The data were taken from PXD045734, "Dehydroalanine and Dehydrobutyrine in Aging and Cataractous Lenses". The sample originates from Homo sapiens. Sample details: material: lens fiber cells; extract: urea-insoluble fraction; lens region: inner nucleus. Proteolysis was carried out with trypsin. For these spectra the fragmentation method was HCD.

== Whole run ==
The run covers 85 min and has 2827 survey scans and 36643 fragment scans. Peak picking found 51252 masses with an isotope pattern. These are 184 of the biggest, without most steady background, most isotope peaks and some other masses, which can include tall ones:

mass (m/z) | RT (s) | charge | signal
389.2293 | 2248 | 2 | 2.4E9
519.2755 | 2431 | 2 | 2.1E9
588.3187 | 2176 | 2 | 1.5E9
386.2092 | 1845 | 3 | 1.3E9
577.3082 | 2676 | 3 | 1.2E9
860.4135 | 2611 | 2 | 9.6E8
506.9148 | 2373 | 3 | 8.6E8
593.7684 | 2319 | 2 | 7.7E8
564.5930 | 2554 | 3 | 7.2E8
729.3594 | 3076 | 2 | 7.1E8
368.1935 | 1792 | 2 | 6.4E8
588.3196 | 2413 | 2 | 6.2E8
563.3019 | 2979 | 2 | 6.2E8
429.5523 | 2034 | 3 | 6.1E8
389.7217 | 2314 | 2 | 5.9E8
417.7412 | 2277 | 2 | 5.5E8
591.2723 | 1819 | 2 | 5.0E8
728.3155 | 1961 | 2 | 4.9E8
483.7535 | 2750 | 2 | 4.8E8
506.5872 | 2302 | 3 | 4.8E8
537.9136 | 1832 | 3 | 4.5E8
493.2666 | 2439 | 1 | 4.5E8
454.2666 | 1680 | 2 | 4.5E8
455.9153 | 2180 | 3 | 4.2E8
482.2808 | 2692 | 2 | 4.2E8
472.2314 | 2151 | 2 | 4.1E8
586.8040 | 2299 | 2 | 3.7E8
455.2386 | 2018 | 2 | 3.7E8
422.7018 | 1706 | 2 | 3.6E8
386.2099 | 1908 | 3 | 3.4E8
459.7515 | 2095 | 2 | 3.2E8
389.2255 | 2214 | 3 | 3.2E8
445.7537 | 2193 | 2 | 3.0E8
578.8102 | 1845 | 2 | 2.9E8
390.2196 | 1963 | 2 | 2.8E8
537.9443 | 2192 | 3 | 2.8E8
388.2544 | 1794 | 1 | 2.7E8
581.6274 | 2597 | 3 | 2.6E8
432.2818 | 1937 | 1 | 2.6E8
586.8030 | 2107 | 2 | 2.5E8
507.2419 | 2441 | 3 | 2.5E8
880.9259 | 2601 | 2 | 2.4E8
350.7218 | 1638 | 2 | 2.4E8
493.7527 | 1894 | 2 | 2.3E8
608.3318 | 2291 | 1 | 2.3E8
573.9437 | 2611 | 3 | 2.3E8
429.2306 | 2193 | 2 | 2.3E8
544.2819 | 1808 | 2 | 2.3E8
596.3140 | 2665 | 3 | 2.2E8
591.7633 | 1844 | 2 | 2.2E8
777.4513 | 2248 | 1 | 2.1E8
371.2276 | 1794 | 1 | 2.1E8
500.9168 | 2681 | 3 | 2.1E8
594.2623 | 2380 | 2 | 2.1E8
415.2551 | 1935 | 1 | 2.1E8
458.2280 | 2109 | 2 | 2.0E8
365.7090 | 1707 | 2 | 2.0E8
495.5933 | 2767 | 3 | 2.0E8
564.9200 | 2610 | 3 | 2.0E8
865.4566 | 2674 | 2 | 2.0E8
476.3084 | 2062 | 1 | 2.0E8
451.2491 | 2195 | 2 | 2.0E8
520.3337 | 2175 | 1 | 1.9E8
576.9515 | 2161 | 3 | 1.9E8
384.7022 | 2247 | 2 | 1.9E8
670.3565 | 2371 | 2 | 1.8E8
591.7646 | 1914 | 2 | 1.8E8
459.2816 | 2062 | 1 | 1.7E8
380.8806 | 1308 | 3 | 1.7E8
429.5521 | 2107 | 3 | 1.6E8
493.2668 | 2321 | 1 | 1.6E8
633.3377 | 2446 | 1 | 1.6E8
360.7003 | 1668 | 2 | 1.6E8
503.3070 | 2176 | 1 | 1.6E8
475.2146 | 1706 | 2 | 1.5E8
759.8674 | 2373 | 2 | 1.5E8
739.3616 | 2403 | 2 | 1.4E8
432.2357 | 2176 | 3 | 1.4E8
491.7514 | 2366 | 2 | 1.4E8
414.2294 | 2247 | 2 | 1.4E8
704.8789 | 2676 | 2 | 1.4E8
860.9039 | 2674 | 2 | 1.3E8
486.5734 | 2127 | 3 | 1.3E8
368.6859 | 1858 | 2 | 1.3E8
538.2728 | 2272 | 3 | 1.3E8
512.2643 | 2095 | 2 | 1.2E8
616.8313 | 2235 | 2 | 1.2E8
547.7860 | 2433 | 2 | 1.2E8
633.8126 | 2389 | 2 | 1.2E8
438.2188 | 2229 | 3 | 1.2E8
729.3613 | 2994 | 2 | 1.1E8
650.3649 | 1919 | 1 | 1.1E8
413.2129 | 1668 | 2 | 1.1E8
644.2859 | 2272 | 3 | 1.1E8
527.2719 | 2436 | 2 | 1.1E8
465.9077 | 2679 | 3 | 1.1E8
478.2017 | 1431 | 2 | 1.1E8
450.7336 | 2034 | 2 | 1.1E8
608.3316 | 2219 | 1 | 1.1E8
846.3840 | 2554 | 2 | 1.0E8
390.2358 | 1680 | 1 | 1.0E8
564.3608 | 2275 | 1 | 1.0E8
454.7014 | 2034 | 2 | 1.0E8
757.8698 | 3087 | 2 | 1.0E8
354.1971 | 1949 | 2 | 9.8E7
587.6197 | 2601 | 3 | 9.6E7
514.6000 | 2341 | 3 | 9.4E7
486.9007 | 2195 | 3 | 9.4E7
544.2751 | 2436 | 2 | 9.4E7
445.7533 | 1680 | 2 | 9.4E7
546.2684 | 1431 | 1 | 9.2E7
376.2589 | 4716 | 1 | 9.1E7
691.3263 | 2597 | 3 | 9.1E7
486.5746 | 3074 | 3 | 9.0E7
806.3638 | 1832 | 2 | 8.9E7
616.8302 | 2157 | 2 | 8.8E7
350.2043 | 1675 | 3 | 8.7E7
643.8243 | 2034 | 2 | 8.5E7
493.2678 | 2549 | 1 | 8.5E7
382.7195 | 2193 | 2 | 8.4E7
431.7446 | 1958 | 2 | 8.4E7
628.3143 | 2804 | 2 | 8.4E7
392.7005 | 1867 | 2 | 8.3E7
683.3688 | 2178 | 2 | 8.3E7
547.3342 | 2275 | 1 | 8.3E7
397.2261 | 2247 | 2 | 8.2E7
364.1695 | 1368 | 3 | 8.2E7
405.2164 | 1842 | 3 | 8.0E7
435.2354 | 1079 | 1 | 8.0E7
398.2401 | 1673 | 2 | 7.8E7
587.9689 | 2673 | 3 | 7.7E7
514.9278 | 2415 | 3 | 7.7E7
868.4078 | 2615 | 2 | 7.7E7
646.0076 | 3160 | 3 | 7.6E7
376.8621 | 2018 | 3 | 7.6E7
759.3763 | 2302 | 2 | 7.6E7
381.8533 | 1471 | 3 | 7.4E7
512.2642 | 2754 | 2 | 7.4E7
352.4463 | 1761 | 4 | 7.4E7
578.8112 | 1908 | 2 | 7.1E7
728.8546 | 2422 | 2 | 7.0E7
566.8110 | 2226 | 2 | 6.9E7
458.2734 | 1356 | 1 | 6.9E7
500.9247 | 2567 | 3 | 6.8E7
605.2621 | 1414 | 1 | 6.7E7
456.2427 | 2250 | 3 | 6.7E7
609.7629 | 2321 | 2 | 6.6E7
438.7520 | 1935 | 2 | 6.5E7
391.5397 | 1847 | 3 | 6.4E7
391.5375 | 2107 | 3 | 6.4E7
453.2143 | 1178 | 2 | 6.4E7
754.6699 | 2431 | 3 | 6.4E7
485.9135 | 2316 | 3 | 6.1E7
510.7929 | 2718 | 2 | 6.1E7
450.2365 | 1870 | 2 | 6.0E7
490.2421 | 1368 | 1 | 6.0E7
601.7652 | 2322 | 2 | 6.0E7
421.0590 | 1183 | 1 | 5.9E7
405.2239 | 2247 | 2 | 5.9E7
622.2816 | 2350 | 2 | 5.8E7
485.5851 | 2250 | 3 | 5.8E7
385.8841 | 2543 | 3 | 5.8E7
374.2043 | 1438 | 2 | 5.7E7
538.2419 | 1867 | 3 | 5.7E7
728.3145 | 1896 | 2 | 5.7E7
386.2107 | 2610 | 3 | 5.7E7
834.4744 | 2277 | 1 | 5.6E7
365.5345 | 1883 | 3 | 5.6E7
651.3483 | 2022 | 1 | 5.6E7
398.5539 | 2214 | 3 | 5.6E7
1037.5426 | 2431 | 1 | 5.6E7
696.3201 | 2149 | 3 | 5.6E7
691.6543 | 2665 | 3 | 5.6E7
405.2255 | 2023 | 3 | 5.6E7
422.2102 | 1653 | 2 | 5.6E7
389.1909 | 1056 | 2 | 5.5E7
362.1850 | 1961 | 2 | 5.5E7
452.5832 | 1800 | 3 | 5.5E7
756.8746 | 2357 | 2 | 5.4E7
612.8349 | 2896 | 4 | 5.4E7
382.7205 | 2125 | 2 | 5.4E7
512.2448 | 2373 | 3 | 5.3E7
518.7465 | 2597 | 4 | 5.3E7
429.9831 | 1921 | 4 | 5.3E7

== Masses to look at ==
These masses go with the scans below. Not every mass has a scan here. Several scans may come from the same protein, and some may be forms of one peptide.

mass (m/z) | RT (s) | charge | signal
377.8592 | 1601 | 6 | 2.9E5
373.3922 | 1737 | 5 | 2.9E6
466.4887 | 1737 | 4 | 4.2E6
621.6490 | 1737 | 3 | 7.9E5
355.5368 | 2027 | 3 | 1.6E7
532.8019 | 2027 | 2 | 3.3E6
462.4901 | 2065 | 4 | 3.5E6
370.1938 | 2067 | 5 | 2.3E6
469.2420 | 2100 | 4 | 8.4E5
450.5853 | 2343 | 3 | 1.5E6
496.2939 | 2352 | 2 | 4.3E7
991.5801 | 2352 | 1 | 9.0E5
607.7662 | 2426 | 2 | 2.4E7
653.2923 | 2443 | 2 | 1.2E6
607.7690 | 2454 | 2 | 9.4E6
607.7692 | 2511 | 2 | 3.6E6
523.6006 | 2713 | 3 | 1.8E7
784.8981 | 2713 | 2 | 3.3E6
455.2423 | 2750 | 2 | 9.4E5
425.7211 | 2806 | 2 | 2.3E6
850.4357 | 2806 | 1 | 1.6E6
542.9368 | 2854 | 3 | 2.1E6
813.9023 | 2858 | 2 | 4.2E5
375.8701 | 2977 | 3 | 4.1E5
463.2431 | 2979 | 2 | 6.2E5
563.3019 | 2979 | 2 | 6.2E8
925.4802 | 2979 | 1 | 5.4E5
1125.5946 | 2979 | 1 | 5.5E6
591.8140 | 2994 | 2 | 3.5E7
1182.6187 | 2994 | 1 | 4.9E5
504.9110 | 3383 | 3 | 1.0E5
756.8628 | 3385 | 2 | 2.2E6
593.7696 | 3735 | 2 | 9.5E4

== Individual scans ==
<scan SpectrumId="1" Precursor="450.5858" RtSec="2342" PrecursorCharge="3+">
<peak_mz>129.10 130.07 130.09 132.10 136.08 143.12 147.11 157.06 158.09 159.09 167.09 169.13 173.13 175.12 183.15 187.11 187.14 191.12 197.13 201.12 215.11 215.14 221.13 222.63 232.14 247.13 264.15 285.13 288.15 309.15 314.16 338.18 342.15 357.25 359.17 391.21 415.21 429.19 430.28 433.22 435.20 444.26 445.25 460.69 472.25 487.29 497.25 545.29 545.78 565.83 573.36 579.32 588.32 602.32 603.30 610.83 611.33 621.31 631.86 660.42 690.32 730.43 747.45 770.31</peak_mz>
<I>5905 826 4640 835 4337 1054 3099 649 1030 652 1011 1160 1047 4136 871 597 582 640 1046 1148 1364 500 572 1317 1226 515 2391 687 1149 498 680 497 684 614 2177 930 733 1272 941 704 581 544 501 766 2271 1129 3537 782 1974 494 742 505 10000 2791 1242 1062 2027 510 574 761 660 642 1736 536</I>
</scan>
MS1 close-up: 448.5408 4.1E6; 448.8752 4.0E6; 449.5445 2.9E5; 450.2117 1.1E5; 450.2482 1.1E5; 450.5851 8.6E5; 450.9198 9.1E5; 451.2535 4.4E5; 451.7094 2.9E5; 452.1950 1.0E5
ID: SDRLMSFRPIK (very strong)
Source protein: Beta-crystallin B1 (CRYBB1, P53674)
Peak labels: 129.10 (y1-H2O), 130.09 (y1-NH3), 147.11 (y1), 357.25 (y3), 359.17 (b3), 391.21 (SFR internal), 444.26 (a4), 472.25 (b4), 487.29 (y8-H2O(2+)), 497.25 (b8(2+)), 545.78 (b9(2+)), 565.83 (y9-NH3(2+)), 602.32 (b10(2+)), 603.30 (b5), 631.86 (y10(2+)), 660.42 (y5), 690.32 (b6), 730.43 (y6-NH3), 747.45 (y6)

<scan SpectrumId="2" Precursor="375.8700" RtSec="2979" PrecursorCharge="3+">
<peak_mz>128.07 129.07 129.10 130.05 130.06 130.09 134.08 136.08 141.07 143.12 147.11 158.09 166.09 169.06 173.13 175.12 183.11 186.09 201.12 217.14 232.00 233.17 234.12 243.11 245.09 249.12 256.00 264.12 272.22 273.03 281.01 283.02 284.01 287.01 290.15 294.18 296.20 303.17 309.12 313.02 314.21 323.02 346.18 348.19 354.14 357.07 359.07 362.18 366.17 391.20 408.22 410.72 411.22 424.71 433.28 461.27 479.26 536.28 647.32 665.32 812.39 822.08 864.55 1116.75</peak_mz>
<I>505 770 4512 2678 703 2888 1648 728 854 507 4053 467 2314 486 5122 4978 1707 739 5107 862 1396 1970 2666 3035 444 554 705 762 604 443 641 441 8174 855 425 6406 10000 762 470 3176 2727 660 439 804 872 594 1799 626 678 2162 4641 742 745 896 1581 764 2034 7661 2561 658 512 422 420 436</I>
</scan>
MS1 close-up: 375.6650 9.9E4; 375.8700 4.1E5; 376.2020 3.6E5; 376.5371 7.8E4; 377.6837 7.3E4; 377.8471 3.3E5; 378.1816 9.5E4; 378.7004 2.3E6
ID: ISLFEGANFK (very strong)
Source protein: Beta-crystallin B1 (CRYBB1, P53674)
Peak labels: 129.07 (GA internal), 129.10 (y1-H2O), 130.09 (y1-NH3), 147.11 (y1), 158.09 (AN-CO internal), 173.13 (a2), 183.11 (b2-H2O), 186.09 (AN internal), 201.12 (b2), 243.11 (GAN internal), 294.18 (y2), 296.20 (b3-H2O), 314.21 (b3), 348.19 (SLF internal), 391.20 (y3-NH3), 408.22 (y3), 433.28 (a4), 461.27 (b4), 479.26 (y4), 536.28 (y5), 647.32 (y6-H2O), 665.32 (y6), 812.39 (y7)

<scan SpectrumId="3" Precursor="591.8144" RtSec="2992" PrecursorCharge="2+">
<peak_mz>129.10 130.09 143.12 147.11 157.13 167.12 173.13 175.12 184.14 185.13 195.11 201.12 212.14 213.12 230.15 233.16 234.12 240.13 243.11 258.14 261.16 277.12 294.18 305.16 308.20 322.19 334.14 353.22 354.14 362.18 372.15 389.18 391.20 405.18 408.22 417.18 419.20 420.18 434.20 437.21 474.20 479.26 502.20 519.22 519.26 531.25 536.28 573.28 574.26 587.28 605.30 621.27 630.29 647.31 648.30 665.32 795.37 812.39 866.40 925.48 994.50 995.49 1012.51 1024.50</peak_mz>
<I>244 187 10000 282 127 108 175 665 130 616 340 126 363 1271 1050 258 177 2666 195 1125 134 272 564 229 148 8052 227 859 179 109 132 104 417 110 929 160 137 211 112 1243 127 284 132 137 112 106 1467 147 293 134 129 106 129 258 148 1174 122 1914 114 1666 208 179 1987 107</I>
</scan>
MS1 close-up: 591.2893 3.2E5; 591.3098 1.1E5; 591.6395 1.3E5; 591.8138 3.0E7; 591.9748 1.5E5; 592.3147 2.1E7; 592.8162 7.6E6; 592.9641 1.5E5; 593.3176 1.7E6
Relative to scan 2, the neutral mass is about 57.03 Da heavier. Recurring here: scan 2's y1, y2, y3, y4, y5, y6 and y7. Moved by the same mass: that scan's b2 to 258.14.
ID: [Carbamidomethyl]-ISLFEGANFK (strong)
Source protein: Beta-crystallin B1 (CRYBB1, P53674)
Peak labels: 129.10 (y1-H2O), 130.09 (y1-NH3), 143.12 (a1), 147.11 (y1), 173.13 (SL-CO internal), 201.12 (SL internal), 230.15 (a2), 233.16 (LF-CO internal), 240.13 (b2-H2O), 243.11 (GAN internal), 258.14 (b2), 261.16 (LF internal), 277.12 (FE internal), 294.18 (y2), 334.14 (FEG internal), 353.22 (b3-H2O), 372.15 (EGAN internal), 391.20 (y3-NH3), 405.18 (FEGA internal), 408.22 (y3), 479.26 (y4), 536.28 (y5), 647.31 (y6-H2O), 648.30 (y6-NH3), 665.32 (y6), 795.37 (y7-NH3), 812.39 (y7), 925.48 (y8), 994.50 (y9-H2O), 995.49 (y9-NH3), 1012.51 (y9)

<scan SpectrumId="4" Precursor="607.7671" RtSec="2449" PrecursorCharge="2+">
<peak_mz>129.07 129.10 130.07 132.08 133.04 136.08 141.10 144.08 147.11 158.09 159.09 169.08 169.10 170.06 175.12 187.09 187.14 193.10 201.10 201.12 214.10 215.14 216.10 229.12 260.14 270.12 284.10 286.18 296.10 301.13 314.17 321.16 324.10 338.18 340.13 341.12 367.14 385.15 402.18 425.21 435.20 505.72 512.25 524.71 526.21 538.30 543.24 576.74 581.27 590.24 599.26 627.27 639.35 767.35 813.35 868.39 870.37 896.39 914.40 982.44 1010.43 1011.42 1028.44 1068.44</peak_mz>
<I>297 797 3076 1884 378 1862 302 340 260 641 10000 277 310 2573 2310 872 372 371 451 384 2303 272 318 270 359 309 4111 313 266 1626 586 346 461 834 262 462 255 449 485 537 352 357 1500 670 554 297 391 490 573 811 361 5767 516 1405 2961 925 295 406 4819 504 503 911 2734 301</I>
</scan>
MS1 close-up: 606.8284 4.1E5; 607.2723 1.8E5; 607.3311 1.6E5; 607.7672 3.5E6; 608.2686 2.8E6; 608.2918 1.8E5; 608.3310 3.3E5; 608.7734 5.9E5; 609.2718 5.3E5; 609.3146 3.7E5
ID: WNTWS[Formyl]SSYR (strong)
Source protein: Beta-crystallin B1 (CRYBB1, P53674)
Peak labels: 136.08 (Imm-Y), 158.09 (y1-NH3), 159.09 (Imm-W), 175.12 (y1), 216.10 (NT internal), 284.10 (b2-NH3), 301.13 (b2), 321.16 (y2-NH3), 338.18 (y2), 385.15 (b3-NH3), 402.18 (b3), 425.21 (y3), 505.72 (y8-H2O(2+)), 512.25 (y4), 627.27 (y5), 813.35 (y6), 896.39 (y7-H2O), 914.40 (y7), 1010.43 (y8-H2O), 1011.42 (y8-NH3), 1028.44 (y8)

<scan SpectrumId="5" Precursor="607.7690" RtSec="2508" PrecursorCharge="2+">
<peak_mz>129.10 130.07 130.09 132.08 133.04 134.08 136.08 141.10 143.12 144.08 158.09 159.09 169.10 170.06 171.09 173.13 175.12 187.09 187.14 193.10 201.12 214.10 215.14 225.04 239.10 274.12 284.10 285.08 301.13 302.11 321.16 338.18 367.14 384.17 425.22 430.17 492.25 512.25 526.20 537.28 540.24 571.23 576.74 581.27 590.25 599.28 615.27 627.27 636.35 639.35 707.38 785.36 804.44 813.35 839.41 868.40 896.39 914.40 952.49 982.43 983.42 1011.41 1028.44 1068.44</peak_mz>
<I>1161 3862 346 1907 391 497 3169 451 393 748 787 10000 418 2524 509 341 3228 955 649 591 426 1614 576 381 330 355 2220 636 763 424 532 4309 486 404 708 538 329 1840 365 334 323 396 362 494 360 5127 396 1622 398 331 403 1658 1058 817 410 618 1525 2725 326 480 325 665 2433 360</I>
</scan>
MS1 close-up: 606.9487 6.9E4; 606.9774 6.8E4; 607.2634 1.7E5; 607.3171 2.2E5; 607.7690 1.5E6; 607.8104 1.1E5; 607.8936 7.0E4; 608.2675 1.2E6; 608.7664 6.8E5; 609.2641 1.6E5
The same precursor as scan 4. A modification may sit on another residue here, which would move the fragments between the two sites. Recurring here: that scan's b2, y1, y2, y3, y4, y7 and y8.
ID: WNT[Formyl]WSSSYR (strong); or WNTWS[Formyl]SSYR (very weak)
The doubt is over which residue is modified.
Source protein: Beta-crystallin B1 (CRYBB1, P53674)
Peak labels for the leading candidate: 136.08 (Imm-Y), 158.09 (y1-NH3), 159.09 (Imm-W), 175.12 (y1), 274.12 (WS internal), 284.10 (b2-NH3), 301.13 (b2), 321.16 (y2-NH3), 338.18 (y2), 425.22 (y3), 430.17 (b3), 512.25 (y4), 581.27 (y5-H2O), 599.28 (y5), 785.36 (y6), 896.39 (y7-H2O), 914.40 (y7), 1011.41 (y8-NH3), 1028.44 (y8)

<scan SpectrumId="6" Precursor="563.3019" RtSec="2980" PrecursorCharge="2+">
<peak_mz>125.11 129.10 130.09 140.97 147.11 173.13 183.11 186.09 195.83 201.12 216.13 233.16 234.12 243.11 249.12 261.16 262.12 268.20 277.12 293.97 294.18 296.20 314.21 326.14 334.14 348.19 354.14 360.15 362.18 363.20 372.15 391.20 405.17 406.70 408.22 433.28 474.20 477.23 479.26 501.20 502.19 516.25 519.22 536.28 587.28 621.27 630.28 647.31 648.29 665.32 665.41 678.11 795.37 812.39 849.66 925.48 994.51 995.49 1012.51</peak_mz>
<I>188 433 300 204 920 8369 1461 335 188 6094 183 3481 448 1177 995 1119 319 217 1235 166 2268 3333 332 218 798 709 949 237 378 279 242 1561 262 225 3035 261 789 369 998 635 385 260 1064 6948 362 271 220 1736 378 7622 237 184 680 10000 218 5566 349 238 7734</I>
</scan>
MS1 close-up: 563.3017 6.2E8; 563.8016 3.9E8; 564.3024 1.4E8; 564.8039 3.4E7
The same neutral mass as scan 2, at another charge and at about the same time. The peaks in common include scan 2's b3, y1, y2, y3, y4, y5, y6 and y7.
ID: ISLFEGANFK (very strong)
Source protein: Beta-crystallin B1 (CRYBB1, P53674)
Peak labels: 129.10 (y1-H2O), 130.09 (y1-NH3), 147.11 (y1), 173.13 (a2), 183.11 (b2-H2O), 186.09 (AN internal), 201.12 (b2), 233.16 (LF-CO internal), 234.12 (NF-CO internal), 243.11 (GAN internal), 249.12 (FE-CO internal), 261.16 (LF internal), 262.12 (NF internal), 277.12 (FE internal), 294.18 (y2), 296.20 (b3-H2O), 314.21 (b3), 334.14 (FEG internal), 348.19 (SLF internal), 372.15 (EGAN internal), 391.20 (y3-NH3), 405.17 (FEGA internal), 406.70 (y7(2+)), 408.22 (y3), 477.23 (SLFE internal), 479.26 (y4), 536.28 (y5), 647.31 (y6-H2O), 648.29 (y6-NH3), 665.32 (y6), 795.37 (y7-NH3), 812.39 (y7), 925.48 (y8), 995.49 (y9-NH3), 1012.51 (y9)

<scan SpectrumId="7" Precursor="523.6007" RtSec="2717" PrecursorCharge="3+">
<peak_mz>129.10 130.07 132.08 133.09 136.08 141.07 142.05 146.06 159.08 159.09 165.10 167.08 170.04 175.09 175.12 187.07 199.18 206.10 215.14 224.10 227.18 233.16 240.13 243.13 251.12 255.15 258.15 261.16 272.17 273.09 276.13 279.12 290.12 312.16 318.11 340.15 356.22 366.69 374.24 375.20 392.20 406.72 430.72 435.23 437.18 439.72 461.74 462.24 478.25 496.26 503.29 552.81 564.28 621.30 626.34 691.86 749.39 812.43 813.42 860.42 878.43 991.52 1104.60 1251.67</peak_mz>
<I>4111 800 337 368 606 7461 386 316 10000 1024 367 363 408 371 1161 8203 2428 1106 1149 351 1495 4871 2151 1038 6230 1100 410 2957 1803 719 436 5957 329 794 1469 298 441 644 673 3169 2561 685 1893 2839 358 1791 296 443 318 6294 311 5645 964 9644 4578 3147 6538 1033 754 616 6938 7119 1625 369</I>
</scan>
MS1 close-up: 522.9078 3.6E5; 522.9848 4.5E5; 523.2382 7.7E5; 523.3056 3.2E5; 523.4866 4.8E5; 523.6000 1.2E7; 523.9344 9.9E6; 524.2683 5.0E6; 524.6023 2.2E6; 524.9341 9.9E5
ID: GEMFILEKGEYPR (very strong)
Source protein: Beta-crystallin B1 (CRYBB1, P53674)
Peak labels: 136.08 (Imm-Y), 159.08 (a2), 175.12 (y1), 187.07 (b2), 199.18 (IL-CO internal), 215.14 (LE-CO internal), 227.18 (IL internal), 233.16 (FI-CO internal), 240.13 (EK-H2O internal), 243.13 (LE internal), 251.12 (MF-CO internal), 255.15 (y2-NH3), 258.15 (EK internal), 261.16 (FI internal), 272.17 (y2), 279.12 (MF internal), 290.12 (a3), 318.11 (b3), 356.22 (ILE internal), 366.69 (y6-NH3(2+)), 374.24 (FIL internal), 375.20 (y6(2+)), 392.20 (MFI internal), 430.72 (y7-H2O(2+)), 435.23 (y3), 439.72 (y7(2+)), 496.26 (y8(2+)), 503.29 (FILE internal), 552.81 (y9(2+)), 564.28 (y4), 621.30 (y5), 626.34 (y10(2+)), 691.86 (y11(2+)), 749.39 (y6), 860.42 (y7-H2O), 878.43 (y7), 991.52 (y8), 1104.60 (y9), 1251.67 (y10)

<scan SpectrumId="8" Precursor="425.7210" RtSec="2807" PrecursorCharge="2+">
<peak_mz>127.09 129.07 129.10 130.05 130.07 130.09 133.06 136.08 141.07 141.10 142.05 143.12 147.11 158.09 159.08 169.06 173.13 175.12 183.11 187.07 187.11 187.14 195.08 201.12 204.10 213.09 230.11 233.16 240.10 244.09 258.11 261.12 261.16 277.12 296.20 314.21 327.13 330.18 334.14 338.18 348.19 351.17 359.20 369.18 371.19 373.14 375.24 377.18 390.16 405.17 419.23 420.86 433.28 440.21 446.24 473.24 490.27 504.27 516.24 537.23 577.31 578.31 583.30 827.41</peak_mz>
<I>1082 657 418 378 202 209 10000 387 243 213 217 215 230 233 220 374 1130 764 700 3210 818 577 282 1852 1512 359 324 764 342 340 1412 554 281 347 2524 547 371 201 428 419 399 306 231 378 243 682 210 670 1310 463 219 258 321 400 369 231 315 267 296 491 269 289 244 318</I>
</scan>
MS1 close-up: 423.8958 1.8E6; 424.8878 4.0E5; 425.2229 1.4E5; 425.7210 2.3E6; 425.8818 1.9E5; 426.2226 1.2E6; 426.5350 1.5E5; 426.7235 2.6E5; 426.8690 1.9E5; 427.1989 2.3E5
Against scan 2, this peptide measures about 275.16 Da lighter. Shared peaks include scan 2's b2 and b3. Shifted by that mass: that scan's y3 to 133.06 (y1 here), y4 to 204.10 (y2 here), y5 to 261.12 (y3 here), y6 to 390.16 (y4 here), y7 to 537.23 (y5 here).
ID: ISLFEGAN (very strong)
Source protein: Beta-crystallin B1 (CRYBB1, P53674)
Peak labels: 129.07 (GA internal), 133.06 (y1), 173.13 (a2), 183.11 (b2-H2O), 187.07 (y2-NH3), 201.12 (b2), 204.10 (y2), 233.16 (LF-CO internal), 240.10 (EGA-H2O internal), 244.09 (y3-NH3), 258.11 (EGA internal), 261.12 (y3), 261.16 (LF internal), 277.12 (FE internal), 296.20 (b3-H2O), 314.21 (b3), 330.18 (SLF-H2O internal), 334.14 (FEG internal), 348.19 (SLF internal), 373.14 (y4-NH3), 390.16 (y4), 537.23 (y5)

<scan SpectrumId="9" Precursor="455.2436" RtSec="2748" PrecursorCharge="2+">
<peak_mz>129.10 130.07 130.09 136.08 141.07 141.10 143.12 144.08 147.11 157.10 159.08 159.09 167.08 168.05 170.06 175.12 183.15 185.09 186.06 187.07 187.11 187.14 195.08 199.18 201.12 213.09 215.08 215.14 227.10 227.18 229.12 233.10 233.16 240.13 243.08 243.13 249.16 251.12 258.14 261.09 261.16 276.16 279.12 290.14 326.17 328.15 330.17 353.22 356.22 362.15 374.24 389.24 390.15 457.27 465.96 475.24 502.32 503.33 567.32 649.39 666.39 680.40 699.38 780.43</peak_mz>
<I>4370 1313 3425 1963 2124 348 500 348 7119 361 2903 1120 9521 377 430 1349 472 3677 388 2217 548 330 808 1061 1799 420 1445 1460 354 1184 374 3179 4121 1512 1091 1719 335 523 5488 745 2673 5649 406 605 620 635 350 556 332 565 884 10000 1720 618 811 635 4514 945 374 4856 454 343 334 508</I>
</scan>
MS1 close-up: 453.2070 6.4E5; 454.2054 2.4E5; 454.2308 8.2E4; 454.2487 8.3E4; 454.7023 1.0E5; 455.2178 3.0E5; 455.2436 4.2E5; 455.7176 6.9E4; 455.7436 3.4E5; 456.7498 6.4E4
ID: EMFILEK (very strong)
Source protein: Beta-crystallin B1 (CRYBB1, P53674)
Peak labels: 129.10 (y1-H2O), 130.09 (y1-NH3), 147.11 (y1), 199.18 (IL-CO internal), 215.14 (LE-CO internal), 227.18 (IL internal), 233.10 (a2), 233.16 (FI-CO internal), 243.08 (b2-H2O), 243.13 (LE internal), 251.12 (MF-CO internal), 258.14 (y2-H2O), 261.09 (b2), 261.16 (FI internal), 276.16 (y2), 279.12 (MF internal), 356.22 (ILE internal), 374.24 (FIL internal), 389.24 (y3), 390.15 (b3-H2O), 502.32 (y4), 649.39 (y5), 780.43 (y6)

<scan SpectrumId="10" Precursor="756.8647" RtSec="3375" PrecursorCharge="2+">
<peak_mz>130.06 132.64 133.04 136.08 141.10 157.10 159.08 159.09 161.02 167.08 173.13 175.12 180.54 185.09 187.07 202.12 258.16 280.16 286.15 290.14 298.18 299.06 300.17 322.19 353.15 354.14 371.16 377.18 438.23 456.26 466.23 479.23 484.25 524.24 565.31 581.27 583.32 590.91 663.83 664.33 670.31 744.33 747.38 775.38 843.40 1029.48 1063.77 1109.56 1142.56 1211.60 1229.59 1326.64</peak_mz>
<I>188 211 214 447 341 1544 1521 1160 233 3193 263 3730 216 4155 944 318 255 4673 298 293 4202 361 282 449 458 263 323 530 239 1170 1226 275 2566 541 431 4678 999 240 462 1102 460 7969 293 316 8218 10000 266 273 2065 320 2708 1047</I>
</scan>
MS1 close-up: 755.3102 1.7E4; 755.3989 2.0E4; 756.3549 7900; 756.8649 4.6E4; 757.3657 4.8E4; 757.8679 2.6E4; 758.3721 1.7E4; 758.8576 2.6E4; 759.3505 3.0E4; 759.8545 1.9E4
ID: DAPSLWVYGFSDR (very strong)
Source protein: Beta-crystallin B1 (CRYBB1, P53674)
Peak labels: 136.08 (Imm-Y), 157.10 (PS-CO internal), 159.08 (a2), 159.09 (Imm-W), 167.08 (PS-H2O internal), 175.12 (y1), 185.09 (PS internal), 187.07 (b2), 258.16 (WV-CO internal), 280.16 (PSL-H2O internal), 286.15 (WV internal), 290.14 (y2), 298.18 (PSL internal), 300.17 (LW internal), 353.15 (b4-H2O), 371.16 (b4), 377.18 (y3), 466.23 (b5-H2O), 484.25 (PSLW internal), 524.24 (y4), 581.27 (y5), 583.32 (PSLWV internal), 663.83 (y11(2+)), 744.33 (y6), 843.40 (y7), 1029.48 (y8), 1142.56 (y9), 1211.60 (y10-H2O), 1229.59 (y10), 1326.64 (y11)

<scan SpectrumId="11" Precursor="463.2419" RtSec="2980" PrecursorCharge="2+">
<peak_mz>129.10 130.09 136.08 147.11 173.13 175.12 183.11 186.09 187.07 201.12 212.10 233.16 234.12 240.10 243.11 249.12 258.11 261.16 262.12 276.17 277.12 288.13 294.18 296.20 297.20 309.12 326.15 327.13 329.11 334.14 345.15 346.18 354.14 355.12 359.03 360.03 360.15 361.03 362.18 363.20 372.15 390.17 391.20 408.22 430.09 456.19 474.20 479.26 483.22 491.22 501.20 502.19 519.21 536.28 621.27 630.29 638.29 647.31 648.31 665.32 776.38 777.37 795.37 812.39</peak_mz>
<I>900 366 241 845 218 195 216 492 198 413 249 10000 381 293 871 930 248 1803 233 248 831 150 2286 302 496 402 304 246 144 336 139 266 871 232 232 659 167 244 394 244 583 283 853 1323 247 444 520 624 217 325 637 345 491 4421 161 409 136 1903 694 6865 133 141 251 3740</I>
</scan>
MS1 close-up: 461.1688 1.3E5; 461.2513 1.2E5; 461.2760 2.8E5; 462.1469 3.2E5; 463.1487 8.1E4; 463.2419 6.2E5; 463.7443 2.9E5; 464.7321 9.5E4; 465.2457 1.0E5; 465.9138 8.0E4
Against scan 2, the neutral mass is about 200.12 Da lighter. The peaks in common include that scan's y1, y2, y3, y4, y5, y6 and y7. Moved by the same mass: scan 2's b4 to 261.16 (b2 here).
ID: LFEGANFK (very strong)
Source protein: Beta-crystallin B1 (CRYBB1, P53674)
Peak labels: 129.10 (y1-H2O), 130.09 (y1-NH3), 147.11 (y1), 186.09 (AN internal), 187.07 (EG internal), 233.16 (a2), 234.12 (NF-CO internal), 240.10 (EGA-H2O internal), 243.11 (GAN internal), 249.12 (FE-CO internal), 258.11 (EGA internal), 261.16 (b2), 262.12 (NF internal), 276.17 (y2-H2O), 277.12 (FE internal), 294.18 (y2), 334.14 (FEG internal), 372.15 (EGAN internal), 391.20 (y3-NH3), 408.22 (y3), 479.26 (y4), 536.28 (y5), 647.31 (y6-H2O), 665.32 (y6), 795.37 (y7-NH3), 812.39 (y7)

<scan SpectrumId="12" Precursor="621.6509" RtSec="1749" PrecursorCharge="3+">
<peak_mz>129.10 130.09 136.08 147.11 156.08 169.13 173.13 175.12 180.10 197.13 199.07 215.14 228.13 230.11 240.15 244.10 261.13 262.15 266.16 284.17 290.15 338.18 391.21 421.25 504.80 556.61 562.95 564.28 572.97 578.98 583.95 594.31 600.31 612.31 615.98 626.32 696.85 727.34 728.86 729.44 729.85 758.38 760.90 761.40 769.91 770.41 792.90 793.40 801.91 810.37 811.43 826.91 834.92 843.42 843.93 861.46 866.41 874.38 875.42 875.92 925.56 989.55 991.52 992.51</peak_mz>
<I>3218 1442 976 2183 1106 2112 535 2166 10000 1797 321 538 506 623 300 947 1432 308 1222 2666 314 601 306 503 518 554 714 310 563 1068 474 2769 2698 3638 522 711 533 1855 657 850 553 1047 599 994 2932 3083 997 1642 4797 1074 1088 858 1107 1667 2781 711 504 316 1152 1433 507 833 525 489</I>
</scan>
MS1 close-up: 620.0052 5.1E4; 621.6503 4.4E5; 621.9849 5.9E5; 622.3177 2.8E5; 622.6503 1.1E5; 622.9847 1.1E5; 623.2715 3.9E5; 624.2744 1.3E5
ID: LM[Oxidation]SFRPIKM[Oxidation]DAQEHK (very strong)
Source protein: Beta-crystallin B1 (CRYBB1, P53674)
Peak labels: 129.10 (y1-H2O), 130.09 (y1-NH3), 147.11 (y1), 197.13 (b2-CH4SO), 261.13 (b2), 266.16 (y2-H2O), 284.17 (y2), 391.21 (SFR internal), 583.95 (y14(3+)), 600.31 (p-CH4SO(3+)), 612.31 (y5), 626.32 (b10(2+)), 727.34 (y6), 758.38 (y12(2+)), 769.91 (y13-CH4SO(2+)), 770.41 (y13-CH4SO(2+)+i), 792.90 (y13-H2O(2+)), 793.40 (y13-H2O(2+)+i), 801.91 (y13(2+)), 810.37 (y7-CH4SO), 843.42 (y14-CH4SO(2+)), 843.93 (y14-CH4SO(2+)+i), 861.46 (b7), 866.41 (y14-H2O(2+)), 874.38 (y7), 875.42 (y14(2+)), 875.92 (y14(2+)+i), 925.56 (b8-CH4SO), 989.55 (b8)

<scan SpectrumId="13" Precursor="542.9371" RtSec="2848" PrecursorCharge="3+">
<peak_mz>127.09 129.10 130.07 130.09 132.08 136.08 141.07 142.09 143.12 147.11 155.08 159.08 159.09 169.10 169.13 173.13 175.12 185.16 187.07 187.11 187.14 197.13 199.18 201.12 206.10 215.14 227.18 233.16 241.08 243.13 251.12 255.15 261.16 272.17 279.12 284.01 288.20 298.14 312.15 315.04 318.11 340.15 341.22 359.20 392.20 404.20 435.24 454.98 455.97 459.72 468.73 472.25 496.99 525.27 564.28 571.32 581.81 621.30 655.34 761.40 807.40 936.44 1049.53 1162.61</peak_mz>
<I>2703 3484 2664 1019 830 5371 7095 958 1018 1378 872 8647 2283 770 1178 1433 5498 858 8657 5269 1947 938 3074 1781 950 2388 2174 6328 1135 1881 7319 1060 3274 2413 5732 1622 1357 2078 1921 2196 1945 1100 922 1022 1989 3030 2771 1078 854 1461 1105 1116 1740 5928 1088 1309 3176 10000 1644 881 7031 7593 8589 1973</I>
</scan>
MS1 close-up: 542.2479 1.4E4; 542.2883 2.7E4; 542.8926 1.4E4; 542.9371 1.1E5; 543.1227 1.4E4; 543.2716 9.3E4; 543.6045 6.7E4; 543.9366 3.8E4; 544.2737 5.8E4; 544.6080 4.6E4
Compared with scan 7, this peptide measures about 58.01 Da heavier. Recurring here: scan 7's b2, b3, y1, y2, y3, y4 and y5. Moved by the same mass, divided by the ion's charge: that scan's y6 to 807.40, y6(2+) to 404.20, y7 to 936.44, y7(2+) to 468.73, y8 to 1049.53.
ID: GEMFILEK[Carboxymethyl]GEYPR (moderate)
Source protein: Beta-crystallin B1 (CRYBB1, P53674), if the peptide is right
Peak labels: 136.08 (Imm-Y), 159.08 (a2), 175.12 (y1), 187.07 (b2), 199.18 (IL-CO internal), 215.14 (LE-CO internal), 227.18 (IL internal), 233.16 (FI-CO internal), 243.13 (LE internal), 251.12 (MF-CO internal), 255.15 (y2-NH3), 261.16 (FI internal), 272.17 (y2), 279.12 (MF internal), 318.11 (b3), 392.20 (MFI internal), 404.20 (y6(2+)), 435.24 (y3), 459.72 (y7-H2O(2+)), 468.73 (y7(2+)), 525.27 (y8(2+)), 564.28 (y4), 581.81 (y9(2+)), 621.30 (y5), 655.34 (y10(2+)), 807.40 (y6), 936.44 (y7), 1049.53 (y8), 1162.61 (y9)

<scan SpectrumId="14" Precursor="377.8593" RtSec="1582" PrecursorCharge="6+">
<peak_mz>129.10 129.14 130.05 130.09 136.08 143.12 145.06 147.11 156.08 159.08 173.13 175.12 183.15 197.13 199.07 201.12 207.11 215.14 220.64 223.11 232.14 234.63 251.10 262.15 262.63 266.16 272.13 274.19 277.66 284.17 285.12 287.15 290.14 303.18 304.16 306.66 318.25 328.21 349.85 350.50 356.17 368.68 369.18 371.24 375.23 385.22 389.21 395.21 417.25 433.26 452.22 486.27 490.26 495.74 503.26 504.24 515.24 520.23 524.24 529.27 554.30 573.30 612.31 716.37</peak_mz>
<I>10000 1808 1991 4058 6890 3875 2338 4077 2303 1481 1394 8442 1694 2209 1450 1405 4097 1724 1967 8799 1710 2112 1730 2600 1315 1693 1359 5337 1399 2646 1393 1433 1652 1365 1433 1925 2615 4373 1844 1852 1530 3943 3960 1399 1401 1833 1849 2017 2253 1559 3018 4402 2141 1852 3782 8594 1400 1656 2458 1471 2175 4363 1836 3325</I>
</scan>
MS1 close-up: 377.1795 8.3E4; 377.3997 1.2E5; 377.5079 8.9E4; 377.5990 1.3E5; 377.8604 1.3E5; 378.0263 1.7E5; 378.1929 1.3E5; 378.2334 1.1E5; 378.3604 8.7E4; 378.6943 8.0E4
ID: [Carbamidomethyl]-SDRLM[Oxidation]SFRPIKMDAQEHK (very weak); or [Carbamidomethyl]-SDRLMSFRPIKM[Oxidation]DAQEHK (very weak)
The doubt is over which residue is modified.
Source protein: Beta-crystallin B1 (CRYBB1, P53674), if the peptide is right
Peak labels for the leading candidate: 129.10 (y1-H2O), 130.09 (y1-NH3), 145.06 (b1), 147.11 (y1), 207.11 (y3(2+)), 262.63 (y4-NH3(2+)), 266.16 (y2-H2O), 284.17 (y2), 306.66 (y5(2+)), 356.17 (b8(3+)), 529.27 (b4), 612.31 (y5)

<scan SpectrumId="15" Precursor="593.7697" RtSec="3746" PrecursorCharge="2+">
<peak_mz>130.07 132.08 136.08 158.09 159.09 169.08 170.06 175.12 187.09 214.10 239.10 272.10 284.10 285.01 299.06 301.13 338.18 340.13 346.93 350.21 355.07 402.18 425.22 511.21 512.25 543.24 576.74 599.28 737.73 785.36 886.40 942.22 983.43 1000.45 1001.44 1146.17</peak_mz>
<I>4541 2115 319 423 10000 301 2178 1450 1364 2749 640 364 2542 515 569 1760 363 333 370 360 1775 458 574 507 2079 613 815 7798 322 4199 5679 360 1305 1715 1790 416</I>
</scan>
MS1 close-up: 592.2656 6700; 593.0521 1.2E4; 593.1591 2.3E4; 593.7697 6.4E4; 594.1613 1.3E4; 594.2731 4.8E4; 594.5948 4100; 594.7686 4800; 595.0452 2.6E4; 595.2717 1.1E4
Compared with scan 4, this peptide measures about 27.99 Da lighter. The peaks in common include scan 4's b2, b3, y1, y2, y3 and y4. Shifted by that mass: that scan's y5 to 599.28, y6 to 785.36, y7 to 886.40, y8 to 1000.45.
ID: WNTWSSSYR (very strong)
Source protein: Beta-crystallin B1 (CRYBB1, P53674)
Peak labels: 136.08 (Imm-Y), 158.09 (y1-NH3), 159.09 (Imm-W), 175.12 (y1), 284.10 (b2-NH3), 301.13 (b2), 338.18 (y2), 402.18 (b3), 425.22 (y3), 512.25 (y4), 599.28 (y5), 785.36 (y6), 886.40 (y7), 983.43 (y8-NH3), 1000.45 (y8)

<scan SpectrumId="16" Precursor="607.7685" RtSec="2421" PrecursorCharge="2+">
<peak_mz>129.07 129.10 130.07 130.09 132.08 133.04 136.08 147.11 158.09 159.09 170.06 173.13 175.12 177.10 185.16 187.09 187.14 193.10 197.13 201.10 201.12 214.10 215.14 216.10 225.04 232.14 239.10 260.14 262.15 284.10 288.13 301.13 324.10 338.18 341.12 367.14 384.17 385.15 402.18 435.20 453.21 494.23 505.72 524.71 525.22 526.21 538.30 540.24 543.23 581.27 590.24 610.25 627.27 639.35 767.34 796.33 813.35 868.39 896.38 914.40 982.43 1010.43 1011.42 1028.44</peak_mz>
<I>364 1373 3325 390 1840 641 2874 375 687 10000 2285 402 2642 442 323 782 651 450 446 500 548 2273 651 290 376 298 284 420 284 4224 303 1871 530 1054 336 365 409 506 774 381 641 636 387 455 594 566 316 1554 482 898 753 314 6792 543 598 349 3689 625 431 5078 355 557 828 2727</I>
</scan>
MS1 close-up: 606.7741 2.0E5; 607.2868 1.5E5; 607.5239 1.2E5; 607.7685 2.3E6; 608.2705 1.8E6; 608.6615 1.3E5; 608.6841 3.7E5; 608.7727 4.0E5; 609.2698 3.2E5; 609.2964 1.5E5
Same precursor as scan 5. A modification may sit on another residue here, which would move the fragments between the two sites. Recurring here: that scan's b2, y1, y2, y7 and y8.
ID: WNTWSSS[Formyl]YR (strong)
Source protein: Beta-crystallin B1 (CRYBB1, P53674)
Peak labels: 136.08 (Imm-Y), 158.09 (y1-NH3), 159.09 (Imm-W), 175.12 (y1), 216.10 (NT internal), 260.14 (TW-CO internal), 284.10 (b2-NH3), 288.13 (TW internal), 301.13 (b2), 338.18 (y2), 384.17 (b3-H2O), 385.15 (b3-NH3), 402.18 (b3), 435.20 (y3-H2O), 453.21 (y3), 505.72 (y8-H2O(2+)), 540.24 (y4), 610.25 (y5-NH3), 627.27 (y5), 796.33 (y6-NH3), 813.35 (y6), 896.38 (y7-H2O), 914.40 (y7), 1010.43 (y8-H2O), 1011.42 (y8-NH3), 1028.44 (y8)

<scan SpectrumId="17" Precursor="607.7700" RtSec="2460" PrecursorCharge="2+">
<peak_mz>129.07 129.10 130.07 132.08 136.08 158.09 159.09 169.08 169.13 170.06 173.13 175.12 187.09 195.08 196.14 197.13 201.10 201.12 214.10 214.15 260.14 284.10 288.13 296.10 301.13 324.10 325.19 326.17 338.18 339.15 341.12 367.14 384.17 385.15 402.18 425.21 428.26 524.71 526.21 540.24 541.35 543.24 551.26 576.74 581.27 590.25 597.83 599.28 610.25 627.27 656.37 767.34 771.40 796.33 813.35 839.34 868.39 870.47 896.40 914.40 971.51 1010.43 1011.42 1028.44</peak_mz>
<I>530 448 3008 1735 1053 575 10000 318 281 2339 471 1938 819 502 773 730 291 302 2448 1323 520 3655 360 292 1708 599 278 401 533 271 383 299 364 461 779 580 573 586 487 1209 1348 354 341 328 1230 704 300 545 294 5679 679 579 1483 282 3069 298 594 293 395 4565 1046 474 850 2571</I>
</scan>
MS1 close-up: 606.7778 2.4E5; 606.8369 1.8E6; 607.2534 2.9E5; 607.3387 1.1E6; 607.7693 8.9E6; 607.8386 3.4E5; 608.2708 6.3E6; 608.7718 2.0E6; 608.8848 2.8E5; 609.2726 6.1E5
The same precursor as scan 5. A modification may sit on another residue here, which would move the fragments between the two sites. Shared peaks include that scan's b2, y1, y2, y3, y7 and y8.
ID: WNTWSS[Formyl]SYR (strong)
Source protein: Beta-crystallin B1 (CRYBB1, P53674)
Peak labels: 136.08 (Imm-Y), 158.09 (y1-NH3), 159.09 (Imm-W), 175.12 (y1), 260.14 (TW-CO internal), 284.10 (b2-NH3), 288.13 (TW internal), 301.13 (b2), 338.18 (y2), 384.17 (b3-H2O), 385.15 (b3-NH3), 402.18 (b3), 425.21 (y3), 540.24 (y4), 610.25 (y5-NH3), 627.27 (y5), 796.33 (y6-NH3), 813.35 (y6), 914.40 (y7), 1010.43 (y8-H2O), 1011.42 (y8-NH3), 1028.44 (y8)

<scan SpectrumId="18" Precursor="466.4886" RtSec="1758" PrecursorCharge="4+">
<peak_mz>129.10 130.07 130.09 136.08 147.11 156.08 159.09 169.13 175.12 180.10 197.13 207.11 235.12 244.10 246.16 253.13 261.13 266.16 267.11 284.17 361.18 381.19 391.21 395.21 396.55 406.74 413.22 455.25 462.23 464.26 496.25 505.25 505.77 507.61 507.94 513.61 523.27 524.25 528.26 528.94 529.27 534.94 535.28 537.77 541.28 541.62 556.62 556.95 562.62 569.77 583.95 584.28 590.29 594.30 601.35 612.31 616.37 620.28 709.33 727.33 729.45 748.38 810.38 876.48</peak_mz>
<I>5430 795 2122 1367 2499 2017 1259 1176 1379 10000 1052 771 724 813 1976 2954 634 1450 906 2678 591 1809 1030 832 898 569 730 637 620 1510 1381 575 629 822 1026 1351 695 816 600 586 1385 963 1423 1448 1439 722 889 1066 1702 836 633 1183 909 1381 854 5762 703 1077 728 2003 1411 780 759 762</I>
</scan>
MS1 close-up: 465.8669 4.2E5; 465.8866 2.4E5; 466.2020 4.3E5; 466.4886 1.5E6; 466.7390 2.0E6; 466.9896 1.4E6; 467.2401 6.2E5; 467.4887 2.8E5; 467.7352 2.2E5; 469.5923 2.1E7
Same neutral mass as scan 12, at another charge and at about the same time. Shared peaks include that scan's b2, y1, y2, y5, y6 and y14(3+).
ID: LM[Oxidation]SFRPIKM[Oxidation]DAQEHK (very strong)
Source protein: Beta-crystallin B1 (CRYBB1, P53674)
Peak labels: 129.10 (y1-H2O), 130.09 (y1-NH3), 147.11 (y1), 197.13 (b2-CH4SO), 207.11 (y3(2+)), 261.13 (b2), 266.16 (y2-H2O), 284.17 (y2), 391.21 (SFR internal), 395.21 (y3-H2O), 413.22 (y3), 462.23 (p-NH3(4+)), 523.27 (y4-H2O), 524.25 (y4-NH3), 534.94 (y13(3+)), 535.28 (y13(3+)+i), 583.95 (y14(3+)), 584.28 (y14(3+)+i), 594.30 (y5-H2O), 612.31 (y5), 709.33 (y6-H2O), 727.33 (y6), 748.38 (b6), 810.38 (y7-CH4SO)

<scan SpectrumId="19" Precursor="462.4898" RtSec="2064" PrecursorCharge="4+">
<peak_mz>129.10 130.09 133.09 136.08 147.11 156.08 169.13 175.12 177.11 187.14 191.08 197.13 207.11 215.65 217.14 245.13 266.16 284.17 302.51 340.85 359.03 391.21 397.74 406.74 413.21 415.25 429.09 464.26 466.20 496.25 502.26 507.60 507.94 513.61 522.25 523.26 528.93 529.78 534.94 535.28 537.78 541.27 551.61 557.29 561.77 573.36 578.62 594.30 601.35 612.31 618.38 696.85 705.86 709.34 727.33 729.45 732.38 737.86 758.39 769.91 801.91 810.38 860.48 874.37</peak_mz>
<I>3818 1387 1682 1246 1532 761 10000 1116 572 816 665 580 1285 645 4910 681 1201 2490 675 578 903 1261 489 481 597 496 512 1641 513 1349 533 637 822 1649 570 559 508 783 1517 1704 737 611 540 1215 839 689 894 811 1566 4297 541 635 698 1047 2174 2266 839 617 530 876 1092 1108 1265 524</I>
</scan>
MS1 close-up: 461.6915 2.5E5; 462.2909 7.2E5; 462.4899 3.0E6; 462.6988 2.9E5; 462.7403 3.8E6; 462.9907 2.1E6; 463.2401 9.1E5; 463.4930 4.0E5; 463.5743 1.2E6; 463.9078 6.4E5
Relative to scan 18, this peptide measures about 16.00 Da lighter. The peaks in common include that scan's y1, y2, y3, y3(2+), y5, y6 and y13(3+). Moved by the same mass, divided by the ion's charge: scan 18's b2 to 245.13, b6 to 732.38, y14(3+) to 578.62.
ID: LMSFRPIKM[Oxidation]DAQEHK (very strong)
Source protein: Beta-crystallin B1 (CRYBB1, P53674)
Peak labels: 129.10 (y1-H2O), 130.09 (y1-NH3), 147.11 (y1), 207.11 (y3(2+)), 217.14 (a2), 245.13 (b2), 266.16 (y2-H2O), 284.17 (y2), 391.21 (SFR internal), 413.21 (y3), 466.20 (AQEH internal), 522.25 (MSFR internal), 523.26 (y4-H2O), 534.94 (y13(3+)), 535.28 (y13(3+)+i), 541.27 (y4), 578.62 (y14(3+)), 594.30 (y5-H2O), 612.31 (y5), 727.33 (y6), 732.38 (b6), 758.39 (y12(2+)), 769.91 (y13-CH4SO(2+)), 801.91 (y13(2+)), 874.37 (y7)

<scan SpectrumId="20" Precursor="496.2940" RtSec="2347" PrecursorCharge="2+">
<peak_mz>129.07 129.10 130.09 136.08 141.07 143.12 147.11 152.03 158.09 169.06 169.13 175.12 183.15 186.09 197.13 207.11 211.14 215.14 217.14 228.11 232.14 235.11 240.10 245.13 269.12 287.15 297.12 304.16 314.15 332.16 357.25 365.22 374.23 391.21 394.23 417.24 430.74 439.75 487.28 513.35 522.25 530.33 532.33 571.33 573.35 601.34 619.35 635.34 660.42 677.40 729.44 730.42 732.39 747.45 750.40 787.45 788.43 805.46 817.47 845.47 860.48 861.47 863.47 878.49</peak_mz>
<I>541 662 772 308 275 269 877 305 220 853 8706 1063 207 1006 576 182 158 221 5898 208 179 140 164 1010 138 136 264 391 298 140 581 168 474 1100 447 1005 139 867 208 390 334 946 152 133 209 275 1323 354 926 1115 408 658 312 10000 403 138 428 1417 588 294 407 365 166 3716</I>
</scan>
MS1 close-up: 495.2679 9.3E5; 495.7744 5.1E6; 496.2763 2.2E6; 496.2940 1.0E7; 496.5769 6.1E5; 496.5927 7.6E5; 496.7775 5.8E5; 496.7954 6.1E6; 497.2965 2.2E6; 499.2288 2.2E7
Compared with scan 1, the neutral mass is about 358.16 Da lighter. Recurring here: that scan's y1, y3, y5 and y6. Moved by the same mass: that scan's b6 to 332.16 (b3 here).
ID: LMSFRPIK (very strong)
Source protein: Beta-crystallin B1 (CRYBB1, P53674)
Peak labels: 129.10 (y1-H2O), 130.09 (y1-NH3), 147.11 (y1), 183.15 (PI-CO internal), 207.11 (SF-CO internal), 211.14 (PI internal), 217.14 (a2), 235.11 (SF internal), 245.13 (b2), 332.16 (b3), 357.25 (y3), 365.22 (y6-H2O(2+)), 374.23 (y6(2+)), 391.21 (SFR internal), 430.74 (y7-H2O(2+)), 439.75 (y7(2+)), 487.28 (p-H2O(2+)), 513.35 (y4), 522.25 (MSFR internal), 635.34 (b5), 660.42 (y5), 729.44 (y6-H2O), 730.42 (y6-NH3), 732.39 (b6), 747.45 (y6), 817.47 (a7), 845.47 (b7), 860.48 (y7-H2O), 861.47 (y7-NH3), 878.49 (y7)

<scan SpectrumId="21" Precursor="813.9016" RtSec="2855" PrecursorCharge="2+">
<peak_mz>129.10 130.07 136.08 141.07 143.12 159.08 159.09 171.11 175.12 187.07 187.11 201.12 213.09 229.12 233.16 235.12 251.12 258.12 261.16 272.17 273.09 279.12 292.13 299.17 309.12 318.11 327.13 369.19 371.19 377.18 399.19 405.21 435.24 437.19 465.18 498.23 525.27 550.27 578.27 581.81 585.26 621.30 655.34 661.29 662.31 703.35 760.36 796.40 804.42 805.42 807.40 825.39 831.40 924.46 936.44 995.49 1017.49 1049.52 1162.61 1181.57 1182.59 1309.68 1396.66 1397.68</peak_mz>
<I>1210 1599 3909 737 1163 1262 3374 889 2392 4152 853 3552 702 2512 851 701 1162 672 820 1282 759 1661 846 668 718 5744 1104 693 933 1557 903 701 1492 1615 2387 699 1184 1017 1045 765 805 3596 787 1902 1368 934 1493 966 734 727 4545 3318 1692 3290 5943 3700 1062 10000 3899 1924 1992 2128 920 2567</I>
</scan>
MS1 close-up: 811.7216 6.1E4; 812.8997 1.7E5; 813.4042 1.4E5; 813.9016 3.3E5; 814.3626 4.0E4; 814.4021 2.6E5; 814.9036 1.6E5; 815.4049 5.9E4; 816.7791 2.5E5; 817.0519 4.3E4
Compared with scan 7, this peptide measures about 58.01 Da heavier. The peaks in common include scan 7's b2, b3, y1, y2, y3 and y5. Moved by the same mass, divided by the ion's charge: that scan's y6 to 807.40, y7 to 936.44, y8 to 1049.52, y8(2+) to 525.27, y9 to 1162.61.
ID: GEMFILEK[Carboxymethyl]GEYPR (moderate)
Source protein: Beta-crystallin B1 (CRYBB1, P53674), if the peptide is right
Peak labels: 136.08 (Imm-Y), 159.08 (a2), 175.12 (y1), 187.07 (b2), 233.16 (FI-CO internal), 251.12 (MF-CO internal), 261.16 (FI internal), 272.17 (y2), 279.12 (MF internal), 318.11 (b3), 435.24 (y3), 437.19 (a4), 465.18 (b4), 525.27 (y8(2+)), 550.27 (a5), 578.27 (b5), 581.81 (y9(2+)), 621.30 (y5), 655.34 (y10(2+)), 807.40 (y6), 936.44 (y7), 1049.52 (y8), 1162.61 (y9), 1309.68 (y10)

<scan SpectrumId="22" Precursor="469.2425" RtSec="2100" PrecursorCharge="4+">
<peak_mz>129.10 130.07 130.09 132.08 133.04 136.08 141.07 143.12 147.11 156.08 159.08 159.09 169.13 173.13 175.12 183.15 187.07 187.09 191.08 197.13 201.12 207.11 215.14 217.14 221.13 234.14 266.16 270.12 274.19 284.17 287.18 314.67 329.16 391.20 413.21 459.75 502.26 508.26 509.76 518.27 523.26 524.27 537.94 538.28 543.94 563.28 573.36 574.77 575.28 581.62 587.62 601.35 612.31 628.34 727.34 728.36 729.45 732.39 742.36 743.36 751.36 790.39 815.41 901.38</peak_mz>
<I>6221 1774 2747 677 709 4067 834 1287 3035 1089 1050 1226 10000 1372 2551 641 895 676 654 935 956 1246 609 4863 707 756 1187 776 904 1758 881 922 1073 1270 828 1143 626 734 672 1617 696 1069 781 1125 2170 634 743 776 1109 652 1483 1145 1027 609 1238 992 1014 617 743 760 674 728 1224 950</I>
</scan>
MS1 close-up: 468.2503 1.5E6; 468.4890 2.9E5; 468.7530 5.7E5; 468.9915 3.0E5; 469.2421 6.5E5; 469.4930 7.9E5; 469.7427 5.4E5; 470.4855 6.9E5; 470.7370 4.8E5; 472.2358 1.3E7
ID: LMSFRPIK[Carbamyl]MDAQEHK (very weak); or [Carbamyl]-LMSFRPIKMDAQEHK (very weak)
The doubt is over which residue is modified.
Source protein: Beta-crystallin B1 (CRYBB1, P53674), if the peptide is right
Peak labels for the leading candidate: 129.10 (y1-H2O), 130.09 (y1-NH3), 147.11 (y1), 207.11 (y3(2+)), 217.14 (a2), 266.16 (y2-H2O), 284.17 (y2), 413.21 (y3), 523.26 (y4-H2O), 543.94 (y13(3+)), 587.62 (y14(3+)), 612.31 (y5), 727.34 (y6), 815.41 (y13(2+))

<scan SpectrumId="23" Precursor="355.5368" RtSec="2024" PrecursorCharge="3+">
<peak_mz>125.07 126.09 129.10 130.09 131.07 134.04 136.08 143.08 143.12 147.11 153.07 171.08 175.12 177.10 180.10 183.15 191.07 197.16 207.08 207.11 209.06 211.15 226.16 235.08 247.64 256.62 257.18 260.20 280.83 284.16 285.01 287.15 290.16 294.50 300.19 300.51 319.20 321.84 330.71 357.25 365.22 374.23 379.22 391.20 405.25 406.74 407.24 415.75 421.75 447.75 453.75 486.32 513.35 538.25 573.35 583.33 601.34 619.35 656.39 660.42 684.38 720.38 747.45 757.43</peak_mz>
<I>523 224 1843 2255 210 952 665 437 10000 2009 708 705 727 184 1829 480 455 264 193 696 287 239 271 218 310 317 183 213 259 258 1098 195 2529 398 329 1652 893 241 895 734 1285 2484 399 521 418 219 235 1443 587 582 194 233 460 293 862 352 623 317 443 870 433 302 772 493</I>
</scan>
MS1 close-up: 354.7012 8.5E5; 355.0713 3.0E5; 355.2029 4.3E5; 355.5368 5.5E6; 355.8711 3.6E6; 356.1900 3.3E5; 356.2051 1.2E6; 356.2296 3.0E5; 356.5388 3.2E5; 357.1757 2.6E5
Relative to scan 20, the neutral mass is about 73.02 Da heavier. Recurring here: scan 20's y1, y3, y4, y5, y6 and y6(2+).
ID: [Carbamidomethyl]-LM[Oxidation]SFRPIK (strong)
Source protein: Beta-crystallin B1 (CRYBB1, P53674)
Peak labels: 129.10 (y1-H2O), 130.09 (y1-NH3), 143.12 (a1), 147.11 (y1), 183.15 (PI-CO internal), 207.08 (M[Oxidation]S-CO internal), 211.15 (PI internal), 235.08 (M[Oxidation]S internal), 257.18 (y4(2+)), 260.20 (y2), 330.71 (y5(2+)), 357.25 (y3), 365.22 (y6-H2O(2+)), 374.23 (y6(2+)), 415.75 (y7-CH4SO(2+)), 447.75 (y7(2+)), 513.35 (y4), 538.25 (M[Oxidation]SFR internal), 660.42 (y5), 747.45 (y6)

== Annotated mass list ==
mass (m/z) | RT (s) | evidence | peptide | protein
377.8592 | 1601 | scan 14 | [Carbamidomethyl]-SDRLM[Oxidation]SFRPIKMDAQEHK (only a guess) | CRYBB1, if the peptide is right
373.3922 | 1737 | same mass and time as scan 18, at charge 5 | LM[Oxidation]SFRPIKM[Oxidation]DAQEHK | CRYBB1
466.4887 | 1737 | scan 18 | LM[Oxidation]SFRPIKM[Oxidation]DAQEHK | CRYBB1
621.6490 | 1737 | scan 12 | LM[Oxidation]SFRPIKM[Oxidation]DAQEHK | CRYBB1
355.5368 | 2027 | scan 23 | [Carbamidomethyl]-LM[Oxidation]SFRPIK | CRYBB1
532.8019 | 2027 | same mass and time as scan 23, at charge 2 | [Carbamidomethyl]-LM[Oxidation]SFRPIK | CRYBB1
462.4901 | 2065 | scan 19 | LMSFRPIKM[Oxidation]DAQEHK | CRYBB1
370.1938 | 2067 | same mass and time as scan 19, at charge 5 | LMSFRPIKM[Oxidation]DAQEHK | CRYBB1
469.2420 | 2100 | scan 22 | LMSFRPIK[Carbamyl]MDAQEHK (only a guess) | CRYBB1, if the peptide is right
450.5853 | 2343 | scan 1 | SDRLMSFRPIK | CRYBB1
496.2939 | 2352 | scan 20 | LMSFRPIK | CRYBB1
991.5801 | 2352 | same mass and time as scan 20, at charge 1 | LMSFRPIK | CRYBB1
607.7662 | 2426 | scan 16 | WNTWSSS[Formyl]YR | CRYBB1
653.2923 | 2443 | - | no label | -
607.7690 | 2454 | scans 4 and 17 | WNTWS[Formyl]SSYR | CRYBB1
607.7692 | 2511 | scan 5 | WNT[Formyl]WSSSYR (site uncertain) | CRYBB1
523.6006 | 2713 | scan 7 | GEMFILEKGEYPR | CRYBB1
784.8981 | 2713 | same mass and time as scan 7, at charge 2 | GEMFILEKGEYPR | CRYBB1
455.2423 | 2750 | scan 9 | EMFILEK | CRYBB1
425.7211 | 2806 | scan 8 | ISLFEGAN | CRYBB1
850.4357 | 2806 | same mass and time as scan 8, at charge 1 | ISLFEGAN | CRYBB1
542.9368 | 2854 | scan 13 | GEMFILEK[Carboxymethyl]GEYPR (uncertain) | CRYBB1, if the peptide is right
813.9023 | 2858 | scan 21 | GEMFILEK[Carboxymethyl]GEYPR (uncertain) | CRYBB1, if the peptide is right
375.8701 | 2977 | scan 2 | ISLFEGANFK | CRYBB1
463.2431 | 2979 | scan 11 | LFEGANFK | CRYBB1
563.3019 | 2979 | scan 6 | ISLFEGANFK | CRYBB1
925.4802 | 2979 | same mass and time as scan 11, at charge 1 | LFEGANFK | CRYBB1
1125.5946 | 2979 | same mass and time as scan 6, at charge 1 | ISLFEGANFK | CRYBB1
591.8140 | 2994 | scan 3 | [Carbamidomethyl]-ISLFEGANFK | CRYBB1
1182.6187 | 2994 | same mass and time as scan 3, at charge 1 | [Carbamidomethyl]-ISLFEGANFK | CRYBB1
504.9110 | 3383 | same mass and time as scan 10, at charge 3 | DAPSLWVYGFSDR | CRYBB1
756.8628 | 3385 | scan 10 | DAPSLWVYGFSDR | CRYBB1
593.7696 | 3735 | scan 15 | WNTWSSSYR | CRYBB1

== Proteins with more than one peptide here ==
- Scans 1, 2, 3, 4, 5, 6, 7, 8, 9, 10, 11, 12, 15, 16, 17, 18, 19, 20 and 23: 10 peptides of Beta-crystallin B1 (CRYBB1, P53674). These scans cover residues 111-160 and 170-182 of its 252 residues. Scans 13, 14, 21 and 22 may belong here too.